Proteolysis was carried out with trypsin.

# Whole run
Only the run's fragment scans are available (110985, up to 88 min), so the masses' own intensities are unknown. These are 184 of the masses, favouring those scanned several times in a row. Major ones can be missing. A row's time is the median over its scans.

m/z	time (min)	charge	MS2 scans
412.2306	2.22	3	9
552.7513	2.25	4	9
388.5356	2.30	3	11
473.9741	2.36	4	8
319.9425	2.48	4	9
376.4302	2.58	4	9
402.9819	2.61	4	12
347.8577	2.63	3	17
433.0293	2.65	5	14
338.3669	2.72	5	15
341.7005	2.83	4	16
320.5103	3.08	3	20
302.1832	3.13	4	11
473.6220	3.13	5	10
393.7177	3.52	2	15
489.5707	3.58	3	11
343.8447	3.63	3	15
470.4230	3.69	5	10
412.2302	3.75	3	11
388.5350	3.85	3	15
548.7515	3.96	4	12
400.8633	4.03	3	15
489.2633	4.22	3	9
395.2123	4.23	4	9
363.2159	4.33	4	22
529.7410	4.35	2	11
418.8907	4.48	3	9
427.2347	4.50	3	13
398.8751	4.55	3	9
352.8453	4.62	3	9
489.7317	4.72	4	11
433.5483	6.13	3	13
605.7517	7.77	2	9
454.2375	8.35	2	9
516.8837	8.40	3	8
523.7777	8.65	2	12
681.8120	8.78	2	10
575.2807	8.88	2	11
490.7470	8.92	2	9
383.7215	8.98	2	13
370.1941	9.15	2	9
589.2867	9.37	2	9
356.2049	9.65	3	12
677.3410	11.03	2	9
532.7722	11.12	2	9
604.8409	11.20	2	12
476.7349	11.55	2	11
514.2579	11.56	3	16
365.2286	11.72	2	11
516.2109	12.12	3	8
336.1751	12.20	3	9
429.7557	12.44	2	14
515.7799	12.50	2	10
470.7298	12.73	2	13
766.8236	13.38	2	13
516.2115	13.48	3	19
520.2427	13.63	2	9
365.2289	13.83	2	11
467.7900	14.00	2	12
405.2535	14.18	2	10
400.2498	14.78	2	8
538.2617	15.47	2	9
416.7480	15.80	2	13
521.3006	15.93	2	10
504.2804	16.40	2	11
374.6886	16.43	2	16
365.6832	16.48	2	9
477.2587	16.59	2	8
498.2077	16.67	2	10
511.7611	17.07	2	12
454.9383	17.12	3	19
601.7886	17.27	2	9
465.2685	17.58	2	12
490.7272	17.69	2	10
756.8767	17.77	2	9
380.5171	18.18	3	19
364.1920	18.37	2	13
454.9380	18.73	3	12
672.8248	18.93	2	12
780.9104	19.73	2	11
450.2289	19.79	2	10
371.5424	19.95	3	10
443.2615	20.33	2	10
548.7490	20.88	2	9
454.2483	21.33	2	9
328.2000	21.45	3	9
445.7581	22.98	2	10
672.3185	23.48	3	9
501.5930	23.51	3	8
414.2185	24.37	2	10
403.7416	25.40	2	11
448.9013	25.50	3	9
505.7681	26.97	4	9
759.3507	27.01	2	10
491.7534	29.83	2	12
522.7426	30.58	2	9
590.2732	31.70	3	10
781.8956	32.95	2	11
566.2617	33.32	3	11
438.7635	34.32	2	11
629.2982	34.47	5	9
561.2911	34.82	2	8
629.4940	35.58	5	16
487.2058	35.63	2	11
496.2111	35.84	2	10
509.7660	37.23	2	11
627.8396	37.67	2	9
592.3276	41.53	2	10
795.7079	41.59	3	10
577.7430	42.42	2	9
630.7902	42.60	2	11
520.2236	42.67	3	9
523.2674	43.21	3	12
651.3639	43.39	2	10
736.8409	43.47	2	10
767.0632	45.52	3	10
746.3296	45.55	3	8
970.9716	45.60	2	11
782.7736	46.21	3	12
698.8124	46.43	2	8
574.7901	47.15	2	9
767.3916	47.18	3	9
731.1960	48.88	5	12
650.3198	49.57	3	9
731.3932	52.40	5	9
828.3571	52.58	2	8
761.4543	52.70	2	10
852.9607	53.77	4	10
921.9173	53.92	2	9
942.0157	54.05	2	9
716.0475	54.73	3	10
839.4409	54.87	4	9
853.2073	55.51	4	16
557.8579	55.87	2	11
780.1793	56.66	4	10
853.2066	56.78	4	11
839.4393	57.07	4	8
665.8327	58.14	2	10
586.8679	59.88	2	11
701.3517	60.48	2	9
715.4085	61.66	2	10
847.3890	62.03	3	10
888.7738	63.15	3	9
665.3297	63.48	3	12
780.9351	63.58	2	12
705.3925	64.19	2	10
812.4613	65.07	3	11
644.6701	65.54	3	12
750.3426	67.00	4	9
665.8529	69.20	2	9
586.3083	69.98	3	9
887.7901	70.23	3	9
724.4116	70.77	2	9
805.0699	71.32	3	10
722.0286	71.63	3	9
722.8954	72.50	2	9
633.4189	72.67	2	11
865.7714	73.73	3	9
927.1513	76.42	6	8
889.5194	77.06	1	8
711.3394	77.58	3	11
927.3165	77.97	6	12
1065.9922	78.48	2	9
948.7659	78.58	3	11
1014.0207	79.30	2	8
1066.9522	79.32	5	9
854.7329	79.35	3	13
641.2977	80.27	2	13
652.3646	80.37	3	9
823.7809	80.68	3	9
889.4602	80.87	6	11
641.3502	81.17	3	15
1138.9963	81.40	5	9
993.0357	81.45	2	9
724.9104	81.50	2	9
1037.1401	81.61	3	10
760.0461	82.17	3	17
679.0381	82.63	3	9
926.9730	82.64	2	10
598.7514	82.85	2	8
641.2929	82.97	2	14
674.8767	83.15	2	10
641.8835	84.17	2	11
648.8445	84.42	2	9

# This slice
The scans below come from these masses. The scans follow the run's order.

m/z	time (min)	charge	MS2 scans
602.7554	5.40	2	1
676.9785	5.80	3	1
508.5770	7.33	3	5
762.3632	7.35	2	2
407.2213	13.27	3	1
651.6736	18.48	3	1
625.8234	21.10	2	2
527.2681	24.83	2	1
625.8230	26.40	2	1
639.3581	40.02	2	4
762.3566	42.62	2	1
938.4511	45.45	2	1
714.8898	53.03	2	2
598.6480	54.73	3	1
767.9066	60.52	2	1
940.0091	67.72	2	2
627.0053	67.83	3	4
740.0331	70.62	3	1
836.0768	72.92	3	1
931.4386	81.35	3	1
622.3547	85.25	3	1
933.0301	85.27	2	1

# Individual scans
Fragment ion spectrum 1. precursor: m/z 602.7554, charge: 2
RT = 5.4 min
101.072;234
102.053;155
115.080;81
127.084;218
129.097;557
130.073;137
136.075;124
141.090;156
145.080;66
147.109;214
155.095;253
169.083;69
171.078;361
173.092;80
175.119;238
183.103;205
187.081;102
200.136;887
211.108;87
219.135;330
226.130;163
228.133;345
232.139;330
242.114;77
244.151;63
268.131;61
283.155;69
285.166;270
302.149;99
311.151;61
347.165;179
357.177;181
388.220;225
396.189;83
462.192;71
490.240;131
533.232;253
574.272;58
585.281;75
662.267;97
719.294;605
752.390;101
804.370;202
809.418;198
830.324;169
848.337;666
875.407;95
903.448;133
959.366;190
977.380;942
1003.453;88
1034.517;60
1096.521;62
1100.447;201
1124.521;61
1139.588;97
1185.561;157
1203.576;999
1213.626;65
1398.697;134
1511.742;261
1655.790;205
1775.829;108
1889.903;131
Top hit: NLEEGEADDGR - 0.99
Peak labels: y1+ at 175.12 | y2+ at 232.14 | y3+ at 347.17 | y4+ at 462.19 | y5+ at 533.23 | y6+ at 662.27 | y7+ at 719.29 | y8+ at 848.34 | y9+ at 977.38 | b2+ at 228.13 | b3+ at 357.18 | y8-H2O+ at 830.32 | y9-H2O+ at 959.37 | b2-NH3+ at 211.11 | a2+ at 200.14

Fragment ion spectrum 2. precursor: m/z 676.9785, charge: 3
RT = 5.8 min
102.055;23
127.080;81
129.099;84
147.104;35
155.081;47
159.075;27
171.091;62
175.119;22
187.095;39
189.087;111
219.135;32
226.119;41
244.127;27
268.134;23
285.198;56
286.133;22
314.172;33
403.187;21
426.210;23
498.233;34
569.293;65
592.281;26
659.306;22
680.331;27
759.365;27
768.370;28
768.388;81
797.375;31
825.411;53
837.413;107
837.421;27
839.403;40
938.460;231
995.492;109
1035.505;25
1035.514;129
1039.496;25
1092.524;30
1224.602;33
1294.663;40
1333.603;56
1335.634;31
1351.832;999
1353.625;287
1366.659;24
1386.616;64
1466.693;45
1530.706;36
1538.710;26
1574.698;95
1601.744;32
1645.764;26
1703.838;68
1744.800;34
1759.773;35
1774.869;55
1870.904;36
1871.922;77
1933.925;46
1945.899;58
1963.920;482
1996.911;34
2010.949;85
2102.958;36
Top hit: TSAGNELPPQDSEGWFYK via the M+3 peak - 0.35 or something else - 0.65
Peak labels: y11+ at 1353.63 | y12+ at 1466.69 | b2+ at 189.09 | b10+ at 995.49 | Imm-E at 102.06

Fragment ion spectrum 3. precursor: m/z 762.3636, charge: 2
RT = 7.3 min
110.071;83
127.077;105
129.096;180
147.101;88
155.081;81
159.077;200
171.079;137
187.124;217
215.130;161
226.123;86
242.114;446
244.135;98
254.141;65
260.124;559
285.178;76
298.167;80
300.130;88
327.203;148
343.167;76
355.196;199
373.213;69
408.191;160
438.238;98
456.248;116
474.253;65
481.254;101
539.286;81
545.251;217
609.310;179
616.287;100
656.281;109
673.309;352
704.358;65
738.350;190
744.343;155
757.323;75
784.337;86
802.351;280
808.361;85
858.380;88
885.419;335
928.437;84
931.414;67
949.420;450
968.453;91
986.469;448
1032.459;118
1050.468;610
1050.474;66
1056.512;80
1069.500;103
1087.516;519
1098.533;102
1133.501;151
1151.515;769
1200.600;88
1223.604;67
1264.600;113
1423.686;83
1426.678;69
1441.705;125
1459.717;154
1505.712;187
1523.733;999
Top hit: TGTLTTFEGAHNM[Oxidation]K - 0.99
Peak labels: y3+ at 408.19 | y4+ at 545.25 | y5+ at 616.29 | y6+ at 673.31 | y7+ at 802.35 | y8+ at 949.42 | y9+ at 1050.47 | y10+ at 1151.52 | y11+ at 1264.60 | b2+ at 159.08 | b3+ at 260.12 | b5+ at 474.25 | y4-CH4SO+ at 481.25 | y6-CH4SO+ at 609.31 | y6-NH3+ at 656.28 | y7-CH4SO+ at 738.35 | y7-H2O+ at 784.34 | y8-CH4SO+ at 885.42 | y8-H2O+ at 931.41 | y9-CH4SO+ at 986.47 | y9-H2O+ at 1032.46 | y10-CH4SO+ at 1087.52 | y10-H2O+ at 1133.50 | y11-CH4SO+ at 1200.60 | b3-H2O+ at 242.11 | b4-H2O+ at 355.20 | b5-H2O+ at 456.25 | b7-H2O+ at 704.36 | Imm-H at 110.07

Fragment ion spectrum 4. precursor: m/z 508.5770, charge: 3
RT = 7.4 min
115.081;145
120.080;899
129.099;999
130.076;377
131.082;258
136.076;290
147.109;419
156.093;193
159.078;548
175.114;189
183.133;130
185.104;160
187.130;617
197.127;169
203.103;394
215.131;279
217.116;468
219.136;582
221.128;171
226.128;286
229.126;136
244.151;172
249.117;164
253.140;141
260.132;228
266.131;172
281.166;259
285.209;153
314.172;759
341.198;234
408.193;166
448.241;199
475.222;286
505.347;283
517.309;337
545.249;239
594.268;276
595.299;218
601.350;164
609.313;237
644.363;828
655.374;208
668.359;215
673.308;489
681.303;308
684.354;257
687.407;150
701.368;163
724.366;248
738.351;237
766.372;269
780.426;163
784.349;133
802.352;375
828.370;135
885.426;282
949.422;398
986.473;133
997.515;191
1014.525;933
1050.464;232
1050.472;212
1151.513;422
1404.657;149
Same neutral mass as scan 3, in a different charge state and at about the same time. Recurring here: that scan's b2+, y3+, y4+, y6+, y7+, y8+, y9+ and y10+.
Top hit: TGTLTTFEGAHNM[Oxidation]K - 0.99
Peak labels: y3+ at 408.19 | y4+ at 545.25 | y6+ at 673.31 | y7+ at 802.35 | y8+ at 949.42 | y8++ at 475.22 | y9+ at 1050.46 | y10+ at 1151.51 | b2+ at 159.08 | y6-CH4SO+ at 609.31 | y7-CH4SO+ at 738.35 | y7-H2O+ at 784.35 | y8-CH4SO+ at 885.43 | y9-CH4SO+ at 986.47 | y13-H2O+ at 1404.66 | a2+ at 131.08 | Imm-F at 120.08

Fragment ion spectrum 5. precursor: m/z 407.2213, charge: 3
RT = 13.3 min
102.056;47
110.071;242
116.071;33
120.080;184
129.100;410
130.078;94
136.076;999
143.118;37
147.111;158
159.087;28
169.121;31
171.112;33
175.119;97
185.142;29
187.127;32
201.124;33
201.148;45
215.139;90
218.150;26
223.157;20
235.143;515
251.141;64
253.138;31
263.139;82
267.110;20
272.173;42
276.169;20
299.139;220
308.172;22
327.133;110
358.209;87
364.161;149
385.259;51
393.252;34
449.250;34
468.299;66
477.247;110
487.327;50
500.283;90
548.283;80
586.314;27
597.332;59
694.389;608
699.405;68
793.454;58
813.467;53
Top hit: VYYVPEHIAK via the M+1 peak - 0.99
Peak labels: y1+ at 147.11 | y2+ at 218.15 | y4+ at 468.30 | y5+ at 597.33 | y6+ at 694.39 | y7+ at 793.45 | b2+ at 263.14 | y2-NH3+ at 201.12 | a2+ at 235.14 | internal EH at 267.11 | internal YY-CO at 299.14 | internal YY at 327.13 | internal PEH at 364.16 | internal PEHI at 477.25 | internal PEHIA at 548.28 | Imm-E at 102.06 | Imm-H at 110.07 | Imm-Y at 136.08

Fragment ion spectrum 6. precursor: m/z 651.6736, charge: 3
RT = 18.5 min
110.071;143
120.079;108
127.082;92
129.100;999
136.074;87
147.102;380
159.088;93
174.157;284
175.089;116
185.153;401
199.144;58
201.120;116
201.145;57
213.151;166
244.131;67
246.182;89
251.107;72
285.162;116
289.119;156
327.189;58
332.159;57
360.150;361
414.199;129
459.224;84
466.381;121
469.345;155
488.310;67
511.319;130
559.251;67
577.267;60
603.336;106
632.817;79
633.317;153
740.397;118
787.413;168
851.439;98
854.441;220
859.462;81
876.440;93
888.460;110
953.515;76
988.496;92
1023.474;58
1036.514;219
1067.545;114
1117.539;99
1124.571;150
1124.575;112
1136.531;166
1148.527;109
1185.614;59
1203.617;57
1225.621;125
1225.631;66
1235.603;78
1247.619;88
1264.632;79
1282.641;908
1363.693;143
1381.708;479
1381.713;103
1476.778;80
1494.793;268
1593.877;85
Top hit: SSNAVIVGTGNVNHDELVK - 0.99
Peak labels: y2+ at 246.18 | y4+ at 488.31 | y5+ at 603.34 | y6+ at 740.40 | y7+ at 854.44 | y8+ at 953.52 | y9+ at 1067.55 | y10+ at 1124.57 | y11+ at 1225.62 | y12+ at 1282.64 | y13+ at 1381.71 | y14+ at 1494.79 | y15+ at 1593.88 | b3+ at 289.12 | b4+ at 360.15 | b5+ at 459.22 | y12-H2O+ at 1264.63 | y12-H2O++ at 632.82 | y12-NH3++ at 633.32 | y13-H2O+ at 1363.69 | y14-H2O+ at 1476.78 | a4+ at 332.16 | Imm-H at 110.07

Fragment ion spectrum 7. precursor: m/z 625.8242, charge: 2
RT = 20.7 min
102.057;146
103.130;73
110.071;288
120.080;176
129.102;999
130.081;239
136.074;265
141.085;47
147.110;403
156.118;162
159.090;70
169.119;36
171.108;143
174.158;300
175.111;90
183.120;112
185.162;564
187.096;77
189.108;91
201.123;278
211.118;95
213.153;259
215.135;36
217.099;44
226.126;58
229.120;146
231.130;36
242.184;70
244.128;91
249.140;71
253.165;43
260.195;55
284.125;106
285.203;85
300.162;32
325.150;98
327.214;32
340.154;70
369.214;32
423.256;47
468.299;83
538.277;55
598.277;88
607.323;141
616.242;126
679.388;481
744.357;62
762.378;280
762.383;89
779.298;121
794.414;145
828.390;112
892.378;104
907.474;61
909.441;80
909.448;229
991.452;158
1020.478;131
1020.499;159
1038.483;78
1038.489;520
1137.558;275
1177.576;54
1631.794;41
Top hit: IVEFHSDYIK - 0.99
Peak labels: y1+ at 147.11 | y2+ at 260.20 | y3+ at 423.26 | y6+ at 762.38 | y7+ at 909.45 | y8+ at 1038.49 | y9+ at 1137.56 | b7+ at 828.39 | b8+ at 991.45 | y1-H2O+ at 129.10 | y2-H2O+ at 242.18 | y8-H2O+ at 1020.48 | a2+ at 185.16 | Imm-H at 110.07 | Imm-F at 120.08 | Imm-Y at 136.07

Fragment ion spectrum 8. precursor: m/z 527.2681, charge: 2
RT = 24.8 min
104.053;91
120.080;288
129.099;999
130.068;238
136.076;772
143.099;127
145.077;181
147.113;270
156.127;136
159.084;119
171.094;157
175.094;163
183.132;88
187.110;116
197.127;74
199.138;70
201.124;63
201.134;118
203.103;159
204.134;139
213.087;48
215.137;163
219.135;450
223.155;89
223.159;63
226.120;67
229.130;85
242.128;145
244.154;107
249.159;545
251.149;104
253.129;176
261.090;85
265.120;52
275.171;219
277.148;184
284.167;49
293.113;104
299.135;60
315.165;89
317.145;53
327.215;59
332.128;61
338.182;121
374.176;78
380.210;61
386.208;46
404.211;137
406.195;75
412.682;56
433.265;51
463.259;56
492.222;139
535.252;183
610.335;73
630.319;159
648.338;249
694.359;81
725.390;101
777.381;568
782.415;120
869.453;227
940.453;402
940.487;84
Top hit: IYELMEAGK - 0.99
Peak labels: y1+ at 147.11 | y2+ at 204.13 | y3+ at 275.17 | y4+ at 404.21 | y5+ at 535.25 | y6+ at 648.34 | y7+ at 777.38 | b3+ at 406.20 | y2-NH3+ at 187.11 | a2+ at 249.16 | internal MEA at 332.13 | internal ELM at 374.18 | Imm-M at 104.05 | Imm-Y at 136.08

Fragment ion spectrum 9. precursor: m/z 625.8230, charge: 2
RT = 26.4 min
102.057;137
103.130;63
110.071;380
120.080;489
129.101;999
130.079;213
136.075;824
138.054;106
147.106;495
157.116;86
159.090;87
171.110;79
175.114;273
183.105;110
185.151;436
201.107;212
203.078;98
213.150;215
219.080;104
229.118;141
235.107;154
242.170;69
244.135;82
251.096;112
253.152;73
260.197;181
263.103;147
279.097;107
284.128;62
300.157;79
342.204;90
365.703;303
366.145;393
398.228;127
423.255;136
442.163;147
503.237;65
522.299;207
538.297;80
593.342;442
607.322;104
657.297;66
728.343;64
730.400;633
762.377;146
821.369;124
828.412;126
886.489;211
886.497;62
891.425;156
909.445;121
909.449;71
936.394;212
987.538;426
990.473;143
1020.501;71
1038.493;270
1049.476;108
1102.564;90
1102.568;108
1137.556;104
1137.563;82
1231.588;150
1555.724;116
The same precursor as scan 7, but 6 min later. Shared peaks include scan 7's y2+, y3+, y6+, y7+, y8+ and y9+.
Top hit: IVEFHSDYIK - 0.90
Peak labels: y2+ at 260.20 | y3+ at 423.26 | y4+ at 538.30 | y6+ at 762.38 | y7+ at 909.45 | y8+ at 1038.49 | y9+ at 1137.56 | b3+ at 342.20 | y1-H2O+ at 129.10 | y7-H2O+ at 891.43 | Imm-H at 110.07 | Imm-F at 120.08 | Imm-Y at 136.08

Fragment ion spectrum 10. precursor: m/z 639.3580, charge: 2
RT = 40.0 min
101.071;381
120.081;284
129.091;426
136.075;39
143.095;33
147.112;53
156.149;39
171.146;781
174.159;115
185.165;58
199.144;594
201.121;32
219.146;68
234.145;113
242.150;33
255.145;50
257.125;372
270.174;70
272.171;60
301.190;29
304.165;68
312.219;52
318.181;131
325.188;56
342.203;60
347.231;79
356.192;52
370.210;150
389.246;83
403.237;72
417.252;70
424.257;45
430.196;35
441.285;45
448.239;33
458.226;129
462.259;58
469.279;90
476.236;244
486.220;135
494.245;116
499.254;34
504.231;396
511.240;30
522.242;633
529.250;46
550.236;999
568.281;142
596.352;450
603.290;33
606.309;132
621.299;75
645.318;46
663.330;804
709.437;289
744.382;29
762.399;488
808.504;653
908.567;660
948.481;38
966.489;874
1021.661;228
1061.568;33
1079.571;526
Top hit: VVIGFVGGSDLSK - 0.99
Peak labels: y1+ at 147.11 | y2+ at 234.15 | y3+ at 347.23 | y4+ at 462.26 | y6+ at 606.31 | y7+ at 663.33 | y8+ at 762.40 | y10+ at 966.49 | y11+ at 1079.57 | b2+ at 199.14 | y7-H2O+ at 645.32 | y8-H2O+ at 744.38 | y10-H2O+ at 948.48 | y11-H2O+ at 1061.57 | a2+ at 171.15 | internal GFV at 304.17 | internal IGF at 318.18 | internal VIGF at 417.25 | Imm-F at 120.08
Further peaks fit a co-eluting peptide: GAQIVVIPAGVPR/2 at m/z 638.89, with b3+ at 257.13 | y2+ at 272.17 | b4+ at 370.21 | b5+ at 469.28 | y6+ at 596.35 | y7+ at 709.44 | y8+ at 808.50

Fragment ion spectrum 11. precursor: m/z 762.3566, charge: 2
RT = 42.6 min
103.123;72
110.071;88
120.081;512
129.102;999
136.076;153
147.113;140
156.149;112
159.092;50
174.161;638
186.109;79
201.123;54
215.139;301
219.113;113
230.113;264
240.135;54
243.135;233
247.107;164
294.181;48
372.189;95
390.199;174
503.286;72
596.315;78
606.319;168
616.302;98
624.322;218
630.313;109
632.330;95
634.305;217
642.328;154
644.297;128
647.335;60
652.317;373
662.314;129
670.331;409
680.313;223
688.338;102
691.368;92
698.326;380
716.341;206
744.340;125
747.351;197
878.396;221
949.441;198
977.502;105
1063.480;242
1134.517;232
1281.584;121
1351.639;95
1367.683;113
Top hit: ELFANAMDEINEK - 0.99
Peak labels: y1+ at 147.11 | y4+ at 503.29 | y5+ at 632.33 | y6+ at 747.35 | y7+ at 878.40 | y8+ at 949.44 | y9+ at 1063.48 | y11+ at 1281.58 | b2+ at 243.14 | b3+ at 390.20 | b10+ at 1134.52 | y1-H2O+ at 129.10 | b3-H2O+ at 372.19 | a2+ at 215.14 | Imm-F at 120.08

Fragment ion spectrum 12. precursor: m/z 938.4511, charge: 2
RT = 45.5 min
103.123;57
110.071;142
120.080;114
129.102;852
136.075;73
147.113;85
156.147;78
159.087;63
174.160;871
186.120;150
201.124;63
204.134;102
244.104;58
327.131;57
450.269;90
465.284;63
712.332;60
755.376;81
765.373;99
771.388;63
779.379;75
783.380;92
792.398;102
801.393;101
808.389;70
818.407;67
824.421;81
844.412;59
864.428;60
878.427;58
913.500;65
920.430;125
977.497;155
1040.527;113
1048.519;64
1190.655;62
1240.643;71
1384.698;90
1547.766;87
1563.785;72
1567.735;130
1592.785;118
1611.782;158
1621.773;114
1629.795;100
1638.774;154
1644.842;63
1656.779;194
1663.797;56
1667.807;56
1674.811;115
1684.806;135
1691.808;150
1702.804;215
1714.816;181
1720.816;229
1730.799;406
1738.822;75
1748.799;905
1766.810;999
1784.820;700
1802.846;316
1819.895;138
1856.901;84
Top hit: ENTFGSSLSSDSTIFVGK - 0.90
Peak labels: y1+ at 147.11 | y2+ at 204.13 | y4+ at 450.27 | y10+ at 1040.53 | y12+ at 1240.64 | y14+ at 1384.70 | y1-H2O+ at 129.10 | b3-H2O+ at 327.13 | Imm-F at 120.08

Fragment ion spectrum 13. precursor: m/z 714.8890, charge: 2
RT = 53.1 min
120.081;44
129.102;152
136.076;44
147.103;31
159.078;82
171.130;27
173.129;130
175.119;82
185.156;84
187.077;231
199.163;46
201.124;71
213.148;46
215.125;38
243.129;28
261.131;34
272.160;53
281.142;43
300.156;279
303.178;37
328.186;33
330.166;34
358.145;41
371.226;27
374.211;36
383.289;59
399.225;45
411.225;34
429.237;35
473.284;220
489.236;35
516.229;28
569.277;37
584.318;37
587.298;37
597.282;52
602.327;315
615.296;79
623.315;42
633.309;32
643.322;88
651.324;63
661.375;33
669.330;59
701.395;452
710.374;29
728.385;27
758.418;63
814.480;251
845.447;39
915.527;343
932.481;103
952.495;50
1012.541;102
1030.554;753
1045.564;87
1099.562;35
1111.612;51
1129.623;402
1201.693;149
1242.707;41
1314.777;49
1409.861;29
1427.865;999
Top hit: GEIVDTLVEGLQR - 0.99
Peak labels: y1+ at 175.12 | y2+ at 303.18 | y4+ at 473.28 | y5+ at 602.33 | y6+ at 701.40 | y7+ at 814.48 | y8+ at 915.53 | y9+ at 1030.55 | y10+ at 1129.62 | y11+ at 1242.71 | b3+ at 300.16 | b4+ at 399.23 | b6+ at 615.30 | b7+ at 728.39 | y5-H2O+ at 584.32 | y9-H2O+ at 1012.54 | y10-H2O+ at 1111.61 | b7-H2O+ at 710.37 | a2+ at 159.08 | a3+ at 272.16 | a4+ at 371.23 | internal IVD at 328.19 | internal DTL at 330.17 | internal IVDT at 429.24

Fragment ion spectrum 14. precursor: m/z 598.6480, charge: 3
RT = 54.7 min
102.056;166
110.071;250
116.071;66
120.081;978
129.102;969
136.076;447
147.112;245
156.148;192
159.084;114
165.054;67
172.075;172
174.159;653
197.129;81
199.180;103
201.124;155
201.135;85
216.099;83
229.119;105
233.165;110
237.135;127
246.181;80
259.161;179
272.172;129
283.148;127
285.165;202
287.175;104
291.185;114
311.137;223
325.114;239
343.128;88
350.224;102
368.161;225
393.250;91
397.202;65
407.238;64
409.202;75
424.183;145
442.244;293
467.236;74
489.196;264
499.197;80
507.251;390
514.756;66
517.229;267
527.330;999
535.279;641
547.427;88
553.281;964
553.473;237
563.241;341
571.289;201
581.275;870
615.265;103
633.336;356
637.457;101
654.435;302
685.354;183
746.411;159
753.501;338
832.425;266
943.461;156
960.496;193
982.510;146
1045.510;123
Top hit: VHLGPELSQFYEFVK via the M+1 peak - 0.99
Peak labels: y1+ at 147.11 | y2+ at 246.18 | y3+ at 393.25 | y3++ at 197.13 | y5+ at 685.35 | y6+ at 832.43 | y7+ at 960.50 | b2+ at 237.14 | b3+ at 350.22 | b4+ at 407.24 | b6+ at 633.34 | b7+ at 746.41 | y1-H2O+ at 129.10 | y7-NH3+ at 943.46 | Imm-E at 102.06 | Imm-H at 110.07 | Imm-F at 120.08 | Imm-Y at 136.08

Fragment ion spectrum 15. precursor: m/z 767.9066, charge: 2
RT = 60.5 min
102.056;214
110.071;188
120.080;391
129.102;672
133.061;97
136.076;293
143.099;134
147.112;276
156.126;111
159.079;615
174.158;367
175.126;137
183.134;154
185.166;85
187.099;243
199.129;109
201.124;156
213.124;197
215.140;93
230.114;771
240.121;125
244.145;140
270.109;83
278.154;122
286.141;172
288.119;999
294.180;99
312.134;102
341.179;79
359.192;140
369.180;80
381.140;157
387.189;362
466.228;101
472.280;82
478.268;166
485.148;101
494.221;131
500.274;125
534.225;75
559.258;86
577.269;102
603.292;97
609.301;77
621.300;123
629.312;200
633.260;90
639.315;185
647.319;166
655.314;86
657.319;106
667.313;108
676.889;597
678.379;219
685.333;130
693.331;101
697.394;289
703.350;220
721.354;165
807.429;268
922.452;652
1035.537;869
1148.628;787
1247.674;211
Top hit: TGEVLLDESLSLMK - 0.99
Peak labels: y1+ at 147.11 | y2+ at 278.15 | y4+ at 478.27 | y6+ at 678.38 | y7+ at 807.43 | y8+ at 922.45 | y9+ at 1035.54 | y10+ at 1148.63 | y11+ at 1247.67 | b2+ at 159.08 | b3+ at 288.12 | b4+ at 387.19 | b5+ at 500.27 | y1-H2O+ at 129.10 | b3-H2O+ at 270.11 | b4-H2O+ at 369.18 | a4+ at 359.19 | a5+ at 472.28 | internal GEV at 286.14 | Imm-E at 102.06

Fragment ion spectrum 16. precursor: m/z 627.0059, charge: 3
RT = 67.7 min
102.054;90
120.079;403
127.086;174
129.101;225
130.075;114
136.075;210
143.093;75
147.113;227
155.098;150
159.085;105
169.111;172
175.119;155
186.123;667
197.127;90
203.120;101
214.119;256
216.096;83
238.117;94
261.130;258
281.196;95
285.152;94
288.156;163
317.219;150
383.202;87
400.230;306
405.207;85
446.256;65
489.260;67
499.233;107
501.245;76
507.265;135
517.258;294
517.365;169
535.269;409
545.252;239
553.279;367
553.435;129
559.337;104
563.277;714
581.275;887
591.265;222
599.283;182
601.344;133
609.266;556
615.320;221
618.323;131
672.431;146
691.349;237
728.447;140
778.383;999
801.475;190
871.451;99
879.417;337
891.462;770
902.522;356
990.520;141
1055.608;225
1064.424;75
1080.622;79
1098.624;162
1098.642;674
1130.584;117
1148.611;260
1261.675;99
Top hit: NVASFVLGTVISQYPQR - 0.99
Peak labels: y1+ at 175.12 | y3+ at 400.23 | y5+ at 691.35 | y6+ at 778.38 | y7+ at 891.46 | y8+ at 990.52 | y10+ at 1148.61 | y11+ at 1261.68 | b2+ at 214.12 | b3+ at 285.15 | b6+ at 618.32 | y3-NH3+ at 383.20 | y10-H2O+ at 1130.58 | b5-H2O+ at 501.25 | b9-H2O+ at 871.45 | a2+ at 186.12 | Imm-F at 120.08 | Imm-Y at 136.08

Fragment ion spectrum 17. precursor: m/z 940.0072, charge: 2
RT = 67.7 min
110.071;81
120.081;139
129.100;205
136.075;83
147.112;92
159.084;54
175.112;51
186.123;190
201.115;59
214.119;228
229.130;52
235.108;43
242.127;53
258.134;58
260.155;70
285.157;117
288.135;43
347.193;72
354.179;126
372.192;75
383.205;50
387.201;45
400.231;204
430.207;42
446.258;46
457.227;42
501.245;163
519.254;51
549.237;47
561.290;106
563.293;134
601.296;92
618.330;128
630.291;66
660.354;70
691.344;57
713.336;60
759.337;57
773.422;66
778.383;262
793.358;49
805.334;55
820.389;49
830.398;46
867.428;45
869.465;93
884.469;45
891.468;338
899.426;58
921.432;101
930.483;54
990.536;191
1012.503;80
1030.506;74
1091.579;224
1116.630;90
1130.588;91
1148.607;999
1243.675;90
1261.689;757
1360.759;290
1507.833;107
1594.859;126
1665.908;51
Same neutral mass as scan 16, at another charge and at about the same time. The peaks in common include scan 16's b3+, b6+, y3+, y6+, y7+, y8+, y10+ and y11+.
Top hit: NVASFVLGTVISQYPQR - 0.99
Peak labels: y3+ at 400.23 | y4+ at 563.29 | y6+ at 778.38 | y7+ at 891.47 | y8+ at 990.54 | y9+ at 1091.58 | y10+ at 1148.61 | y11+ at 1261.69 | y12+ at 1360.76 | y13+ at 1507.83 | y14+ at 1594.86 | y15+ at 1665.91 | b2+ at 214.12 | b3+ at 285.16 | b4+ at 372.19 | b5+ at 519.25 | b6+ at 618.33 | y3-NH3+ at 383.21 | y10-H2O+ at 1130.59 | y11-H2O+ at 1243.68 | b4-H2O+ at 354.18 | b5-H2O+ at 501.25 | b6-NH3+ at 601.30 | a2+ at 186.12 | internal SF at 235.11 | Imm-F at 120.08 | Imm-Y at 136.08
Further peaks fit a co-eluting peptide: SATIEEQTGLIVDSLDDQQLVDVAEK/3 at m/z 939.47, with y1+ at 147.11 | y3+ at 347.19 | y4+ at 446.26 | y5+ at 561.29 | y6+ at 660.35 | b10+ at 1030.51

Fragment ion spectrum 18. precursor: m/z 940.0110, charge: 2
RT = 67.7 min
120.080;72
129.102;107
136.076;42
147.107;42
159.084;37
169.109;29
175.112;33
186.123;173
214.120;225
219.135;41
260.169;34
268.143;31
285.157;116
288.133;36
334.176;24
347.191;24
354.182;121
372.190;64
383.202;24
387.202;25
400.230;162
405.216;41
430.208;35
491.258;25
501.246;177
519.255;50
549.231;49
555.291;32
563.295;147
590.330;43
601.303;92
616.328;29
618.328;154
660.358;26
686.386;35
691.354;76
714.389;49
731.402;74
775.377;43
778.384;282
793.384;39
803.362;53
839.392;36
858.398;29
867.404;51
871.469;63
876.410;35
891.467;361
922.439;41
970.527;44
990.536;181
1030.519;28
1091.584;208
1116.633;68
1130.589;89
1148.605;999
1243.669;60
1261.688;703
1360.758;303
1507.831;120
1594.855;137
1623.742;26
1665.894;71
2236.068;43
Same precursor as scan 17 and at about the same time. Shared peaks include that scan's y8+, y9+, y10+, y11+, y12+, y13+, y14+ and y15+.
Top hit: NVASFVLGTVISQYPQR - 0.99
Peak labels: y3+ at 400.23 | y4+ at 563.30 | y5+ at 691.35 | y6+ at 778.38 | y7+ at 891.47 | y8+ at 990.54 | y9+ at 1091.58 | y10+ at 1148.61 | y11+ at 1261.69 | y12+ at 1360.76 | y13+ at 1507.83 | y14+ at 1594.86 | y15+ at 1665.89 | b2+ at 214.12 | b3+ at 285.16 | b4+ at 372.19 | b5+ at 519.26 | b6+ at 618.33 | b7+ at 731.40 | y3-NH3+ at 383.20 | y10-H2O+ at 1130.59 | y11-H2O+ at 1243.67 | b5-H2O+ at 501.25 | b6-NH3+ at 601.30 | b7-NH3+ at 714.39 | b9-H2O+ at 871.47 | b10-H2O+ at 970.53 | a2+ at 186.12 | a5+ at 491.26 | a6+ at 590.33 | internal SFV at 334.18 | internal VASF at 405.22 | Imm-F at 120.08 | Imm-Y at 136.08

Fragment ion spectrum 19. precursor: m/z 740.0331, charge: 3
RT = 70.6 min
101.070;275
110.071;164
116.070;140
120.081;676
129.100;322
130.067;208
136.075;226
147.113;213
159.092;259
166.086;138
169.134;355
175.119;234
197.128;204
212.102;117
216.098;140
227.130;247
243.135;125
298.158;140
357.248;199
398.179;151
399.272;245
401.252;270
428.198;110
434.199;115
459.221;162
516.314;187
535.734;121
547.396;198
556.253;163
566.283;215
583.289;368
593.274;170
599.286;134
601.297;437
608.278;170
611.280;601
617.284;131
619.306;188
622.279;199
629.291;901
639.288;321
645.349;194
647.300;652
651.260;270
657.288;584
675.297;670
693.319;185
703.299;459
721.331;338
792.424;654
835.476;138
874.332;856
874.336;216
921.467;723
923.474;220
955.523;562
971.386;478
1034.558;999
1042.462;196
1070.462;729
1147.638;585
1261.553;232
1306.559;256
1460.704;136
Top hit: RNPEDM[Oxidation]DPVILEFEELVR via the M+1 peak - 0.90 or RNP[Oxidation]EDMDPVILEFEELVR via the M+1 peak - 0.05
Localization is not certain.
Peak labels under the best match: y1+ at 175.12 | y4+ at 516.31 | y5+ at 645.35 | y6+ at 792.42 | y7+ at 921.47 | y8+ at 1034.56 | y9+ at 1147.64 | b7+ at 874.34 | b8+ at 971.39 | b9+ at 1070.46 | b9++ at 535.73 | a9+ at 1042.46 | Imm-F at 120.08

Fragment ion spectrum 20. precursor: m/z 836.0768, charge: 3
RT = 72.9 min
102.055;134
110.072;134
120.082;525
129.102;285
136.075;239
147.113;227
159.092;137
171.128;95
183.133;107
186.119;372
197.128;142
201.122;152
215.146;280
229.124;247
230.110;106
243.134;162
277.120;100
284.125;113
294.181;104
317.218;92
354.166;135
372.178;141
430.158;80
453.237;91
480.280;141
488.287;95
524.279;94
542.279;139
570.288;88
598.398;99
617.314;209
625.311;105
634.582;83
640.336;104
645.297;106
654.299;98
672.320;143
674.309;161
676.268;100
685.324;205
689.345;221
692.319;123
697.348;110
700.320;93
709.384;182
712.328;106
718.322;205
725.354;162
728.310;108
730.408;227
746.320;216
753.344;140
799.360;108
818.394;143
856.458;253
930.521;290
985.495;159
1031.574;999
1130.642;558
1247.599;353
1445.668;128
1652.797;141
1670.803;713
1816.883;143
Top hit: EIEVAFPSASNIDFEFTQYAVK via the M+1 peak - 0.98
Peak labels: y1+ at 147.11 | y3+ at 317.22 | y4+ at 480.28 | y6+ at 709.38 | y7+ at 856.46 | y8+ at 985.50 | y10+ at 1247.60 | y16+ at 1816.88 | b2+ at 243.13 | b3+ at 372.18 | b5+ at 542.28 | b6+ at 689.35 | y1-H2O+ at 129.10 | y11-NH3++ at 672.32 | b3-H2O+ at 354.17 | b4-H2O+ at 453.24 | b5-H2O+ at 524.28 | a1+ at 102.06 | internal PSASNI at 570.29 | Imm-F at 120.08 | Imm-Y at 136.08

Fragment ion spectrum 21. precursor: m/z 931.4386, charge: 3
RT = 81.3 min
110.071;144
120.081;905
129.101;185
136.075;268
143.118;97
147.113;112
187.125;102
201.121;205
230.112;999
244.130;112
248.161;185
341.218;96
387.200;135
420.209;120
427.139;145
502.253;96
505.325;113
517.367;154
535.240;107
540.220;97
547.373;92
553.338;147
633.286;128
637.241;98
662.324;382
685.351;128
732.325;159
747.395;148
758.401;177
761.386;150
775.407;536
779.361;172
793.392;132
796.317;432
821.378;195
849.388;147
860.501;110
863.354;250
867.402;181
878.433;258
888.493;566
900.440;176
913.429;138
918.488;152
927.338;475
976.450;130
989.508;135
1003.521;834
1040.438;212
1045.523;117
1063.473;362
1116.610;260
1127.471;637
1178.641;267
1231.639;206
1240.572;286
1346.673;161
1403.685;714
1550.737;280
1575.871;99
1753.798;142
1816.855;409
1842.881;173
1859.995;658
Top hit: RTEFQLLDIDDGFLSLM[Oxidation]TMDGETK via the M+1 peak - 0.45 or RTEFQLLDIDDGFLSLMTM[Oxidation]DGETK via the M+1 peak - 0.45
Localization is not certain.
Peak labels under the best match: y1+ at 147.11 | y2+ at 248.16 | b3+ at 387.20 | b5+ at 662.32 | b6+ at 775.41 | b7+ at 888.49 | b8+ at 1003.52 | b9+ at 1116.61 | b10+ at 1231.64 | b11+ at 1346.67 | b12+ at 1403.69 | b13+ at 1550.74 | y1-H2O+ at 129.10 | a7+ at 860.50 | Imm-F at 120.08

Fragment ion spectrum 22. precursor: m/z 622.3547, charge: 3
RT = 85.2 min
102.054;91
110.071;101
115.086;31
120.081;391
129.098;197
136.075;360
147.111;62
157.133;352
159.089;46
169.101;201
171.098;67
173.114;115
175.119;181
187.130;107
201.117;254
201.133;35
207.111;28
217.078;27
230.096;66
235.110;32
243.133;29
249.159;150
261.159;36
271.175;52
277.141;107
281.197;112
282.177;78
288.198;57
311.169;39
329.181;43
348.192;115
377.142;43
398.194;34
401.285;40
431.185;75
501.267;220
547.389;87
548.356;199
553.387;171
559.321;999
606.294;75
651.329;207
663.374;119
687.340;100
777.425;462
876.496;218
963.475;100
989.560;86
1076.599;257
Top hit: AIYINTLSLVNDFIIR - 0.99
Peak labels: y1+ at 175.12 | y2+ at 288.20 | y3+ at 401.29 | y4+ at 548.36 | y5+ at 663.37 | y6+ at 777.43 | y9+ at 1076.60 | b3+ at 348.19 | b8+ at 876.50 | b9+ at 989.56 | y2-NH3+ at 271.18 | a2+ at 157.13 | internal FI at 261.16 | internal INT-H2O at 311.17 | internal INT at 329.18 | internal NDF at 377.14 | Imm-F at 120.08 | Imm-Y at 136.08

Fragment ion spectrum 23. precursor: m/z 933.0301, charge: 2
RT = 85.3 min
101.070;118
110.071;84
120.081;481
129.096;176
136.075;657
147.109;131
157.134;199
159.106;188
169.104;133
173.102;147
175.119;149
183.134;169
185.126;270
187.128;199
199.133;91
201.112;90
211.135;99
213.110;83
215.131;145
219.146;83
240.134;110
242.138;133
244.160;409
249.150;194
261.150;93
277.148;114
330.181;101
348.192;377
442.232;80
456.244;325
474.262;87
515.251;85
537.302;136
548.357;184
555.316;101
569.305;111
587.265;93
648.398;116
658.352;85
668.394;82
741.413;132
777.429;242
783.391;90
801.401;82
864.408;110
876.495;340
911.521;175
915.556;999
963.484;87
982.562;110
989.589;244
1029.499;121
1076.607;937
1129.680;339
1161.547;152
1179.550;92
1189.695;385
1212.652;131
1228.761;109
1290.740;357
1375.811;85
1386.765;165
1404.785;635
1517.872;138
The same neutral mass as scan 22, in a different charge state and at about the same time. The peaks in common include scan 22's b3+, b8+, y1+, y4+, y6+ and y9+.
Top hit: AIYINTLSLVNDFIIR - 0.99
Peak labels: y1+ at 175.12 | y4+ at 548.36 | y6+ at 777.43 | y8+ at 989.59 | y9+ at 1076.61 | y10+ at 1189.70 | y11+ at 1290.74 | y12+ at 1404.79 | y13+ at 1517.87 | b2+ at 185.13 | b3+ at 348.19 | b8+ at 876.50 | y12-H2O+ at 1386.77 | b3-H2O+ at 330.18 | b6-H2O+ at 658.35 | a2+ at 157.13 | internal LVND at 442.23 | Imm-F at 120.08 | Imm-Y at 136.08

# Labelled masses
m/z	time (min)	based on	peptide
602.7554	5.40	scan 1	NLEEGEADDGR
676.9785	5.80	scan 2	TSAGNELPPQDSEGWFYK via the M+3 peak (only a guess)
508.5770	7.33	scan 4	TGTLTTFEGAHNM[Oxidation]K
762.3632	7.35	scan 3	TGTLTTFEGAHNM[Oxidation]K
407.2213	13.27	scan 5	VYYVPEHIAK via the M+1 peak
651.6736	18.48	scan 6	SSNAVIVGTGNVNHDELVK
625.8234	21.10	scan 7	IVEFHSDYIK
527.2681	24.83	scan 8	IYELMEAGK
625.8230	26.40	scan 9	IVEFHSDYIK
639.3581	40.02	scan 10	VVIGFVGGSDLSK
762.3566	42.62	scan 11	ELFANAMDEINEK
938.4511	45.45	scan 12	ENTFGSSLSSDSTIFVGK
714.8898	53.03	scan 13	GEIVDTLVEGLQR
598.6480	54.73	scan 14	VHLGPELSQFYEFVK via the M+1 peak
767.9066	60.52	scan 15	TGEVLLDESLSLMK
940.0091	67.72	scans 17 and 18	NVASFVLGTVISQYPQR
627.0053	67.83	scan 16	NVASFVLGTVISQYPQR
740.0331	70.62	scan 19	RNPEDM[Oxidation]DPVILEFEELVR via the M+1 peak (site uncertain)
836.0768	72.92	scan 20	EIEVAFPSASNIDFEFTQYAVK via the M+1 peak
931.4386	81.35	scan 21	RTEFQLLDIDDGFLSLM[Oxidation]TMDGETK via the M+1 peak (site uncertain)
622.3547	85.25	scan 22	AIYINTLSLVNDFIIR
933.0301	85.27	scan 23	AIYINTLSLVNDFIIR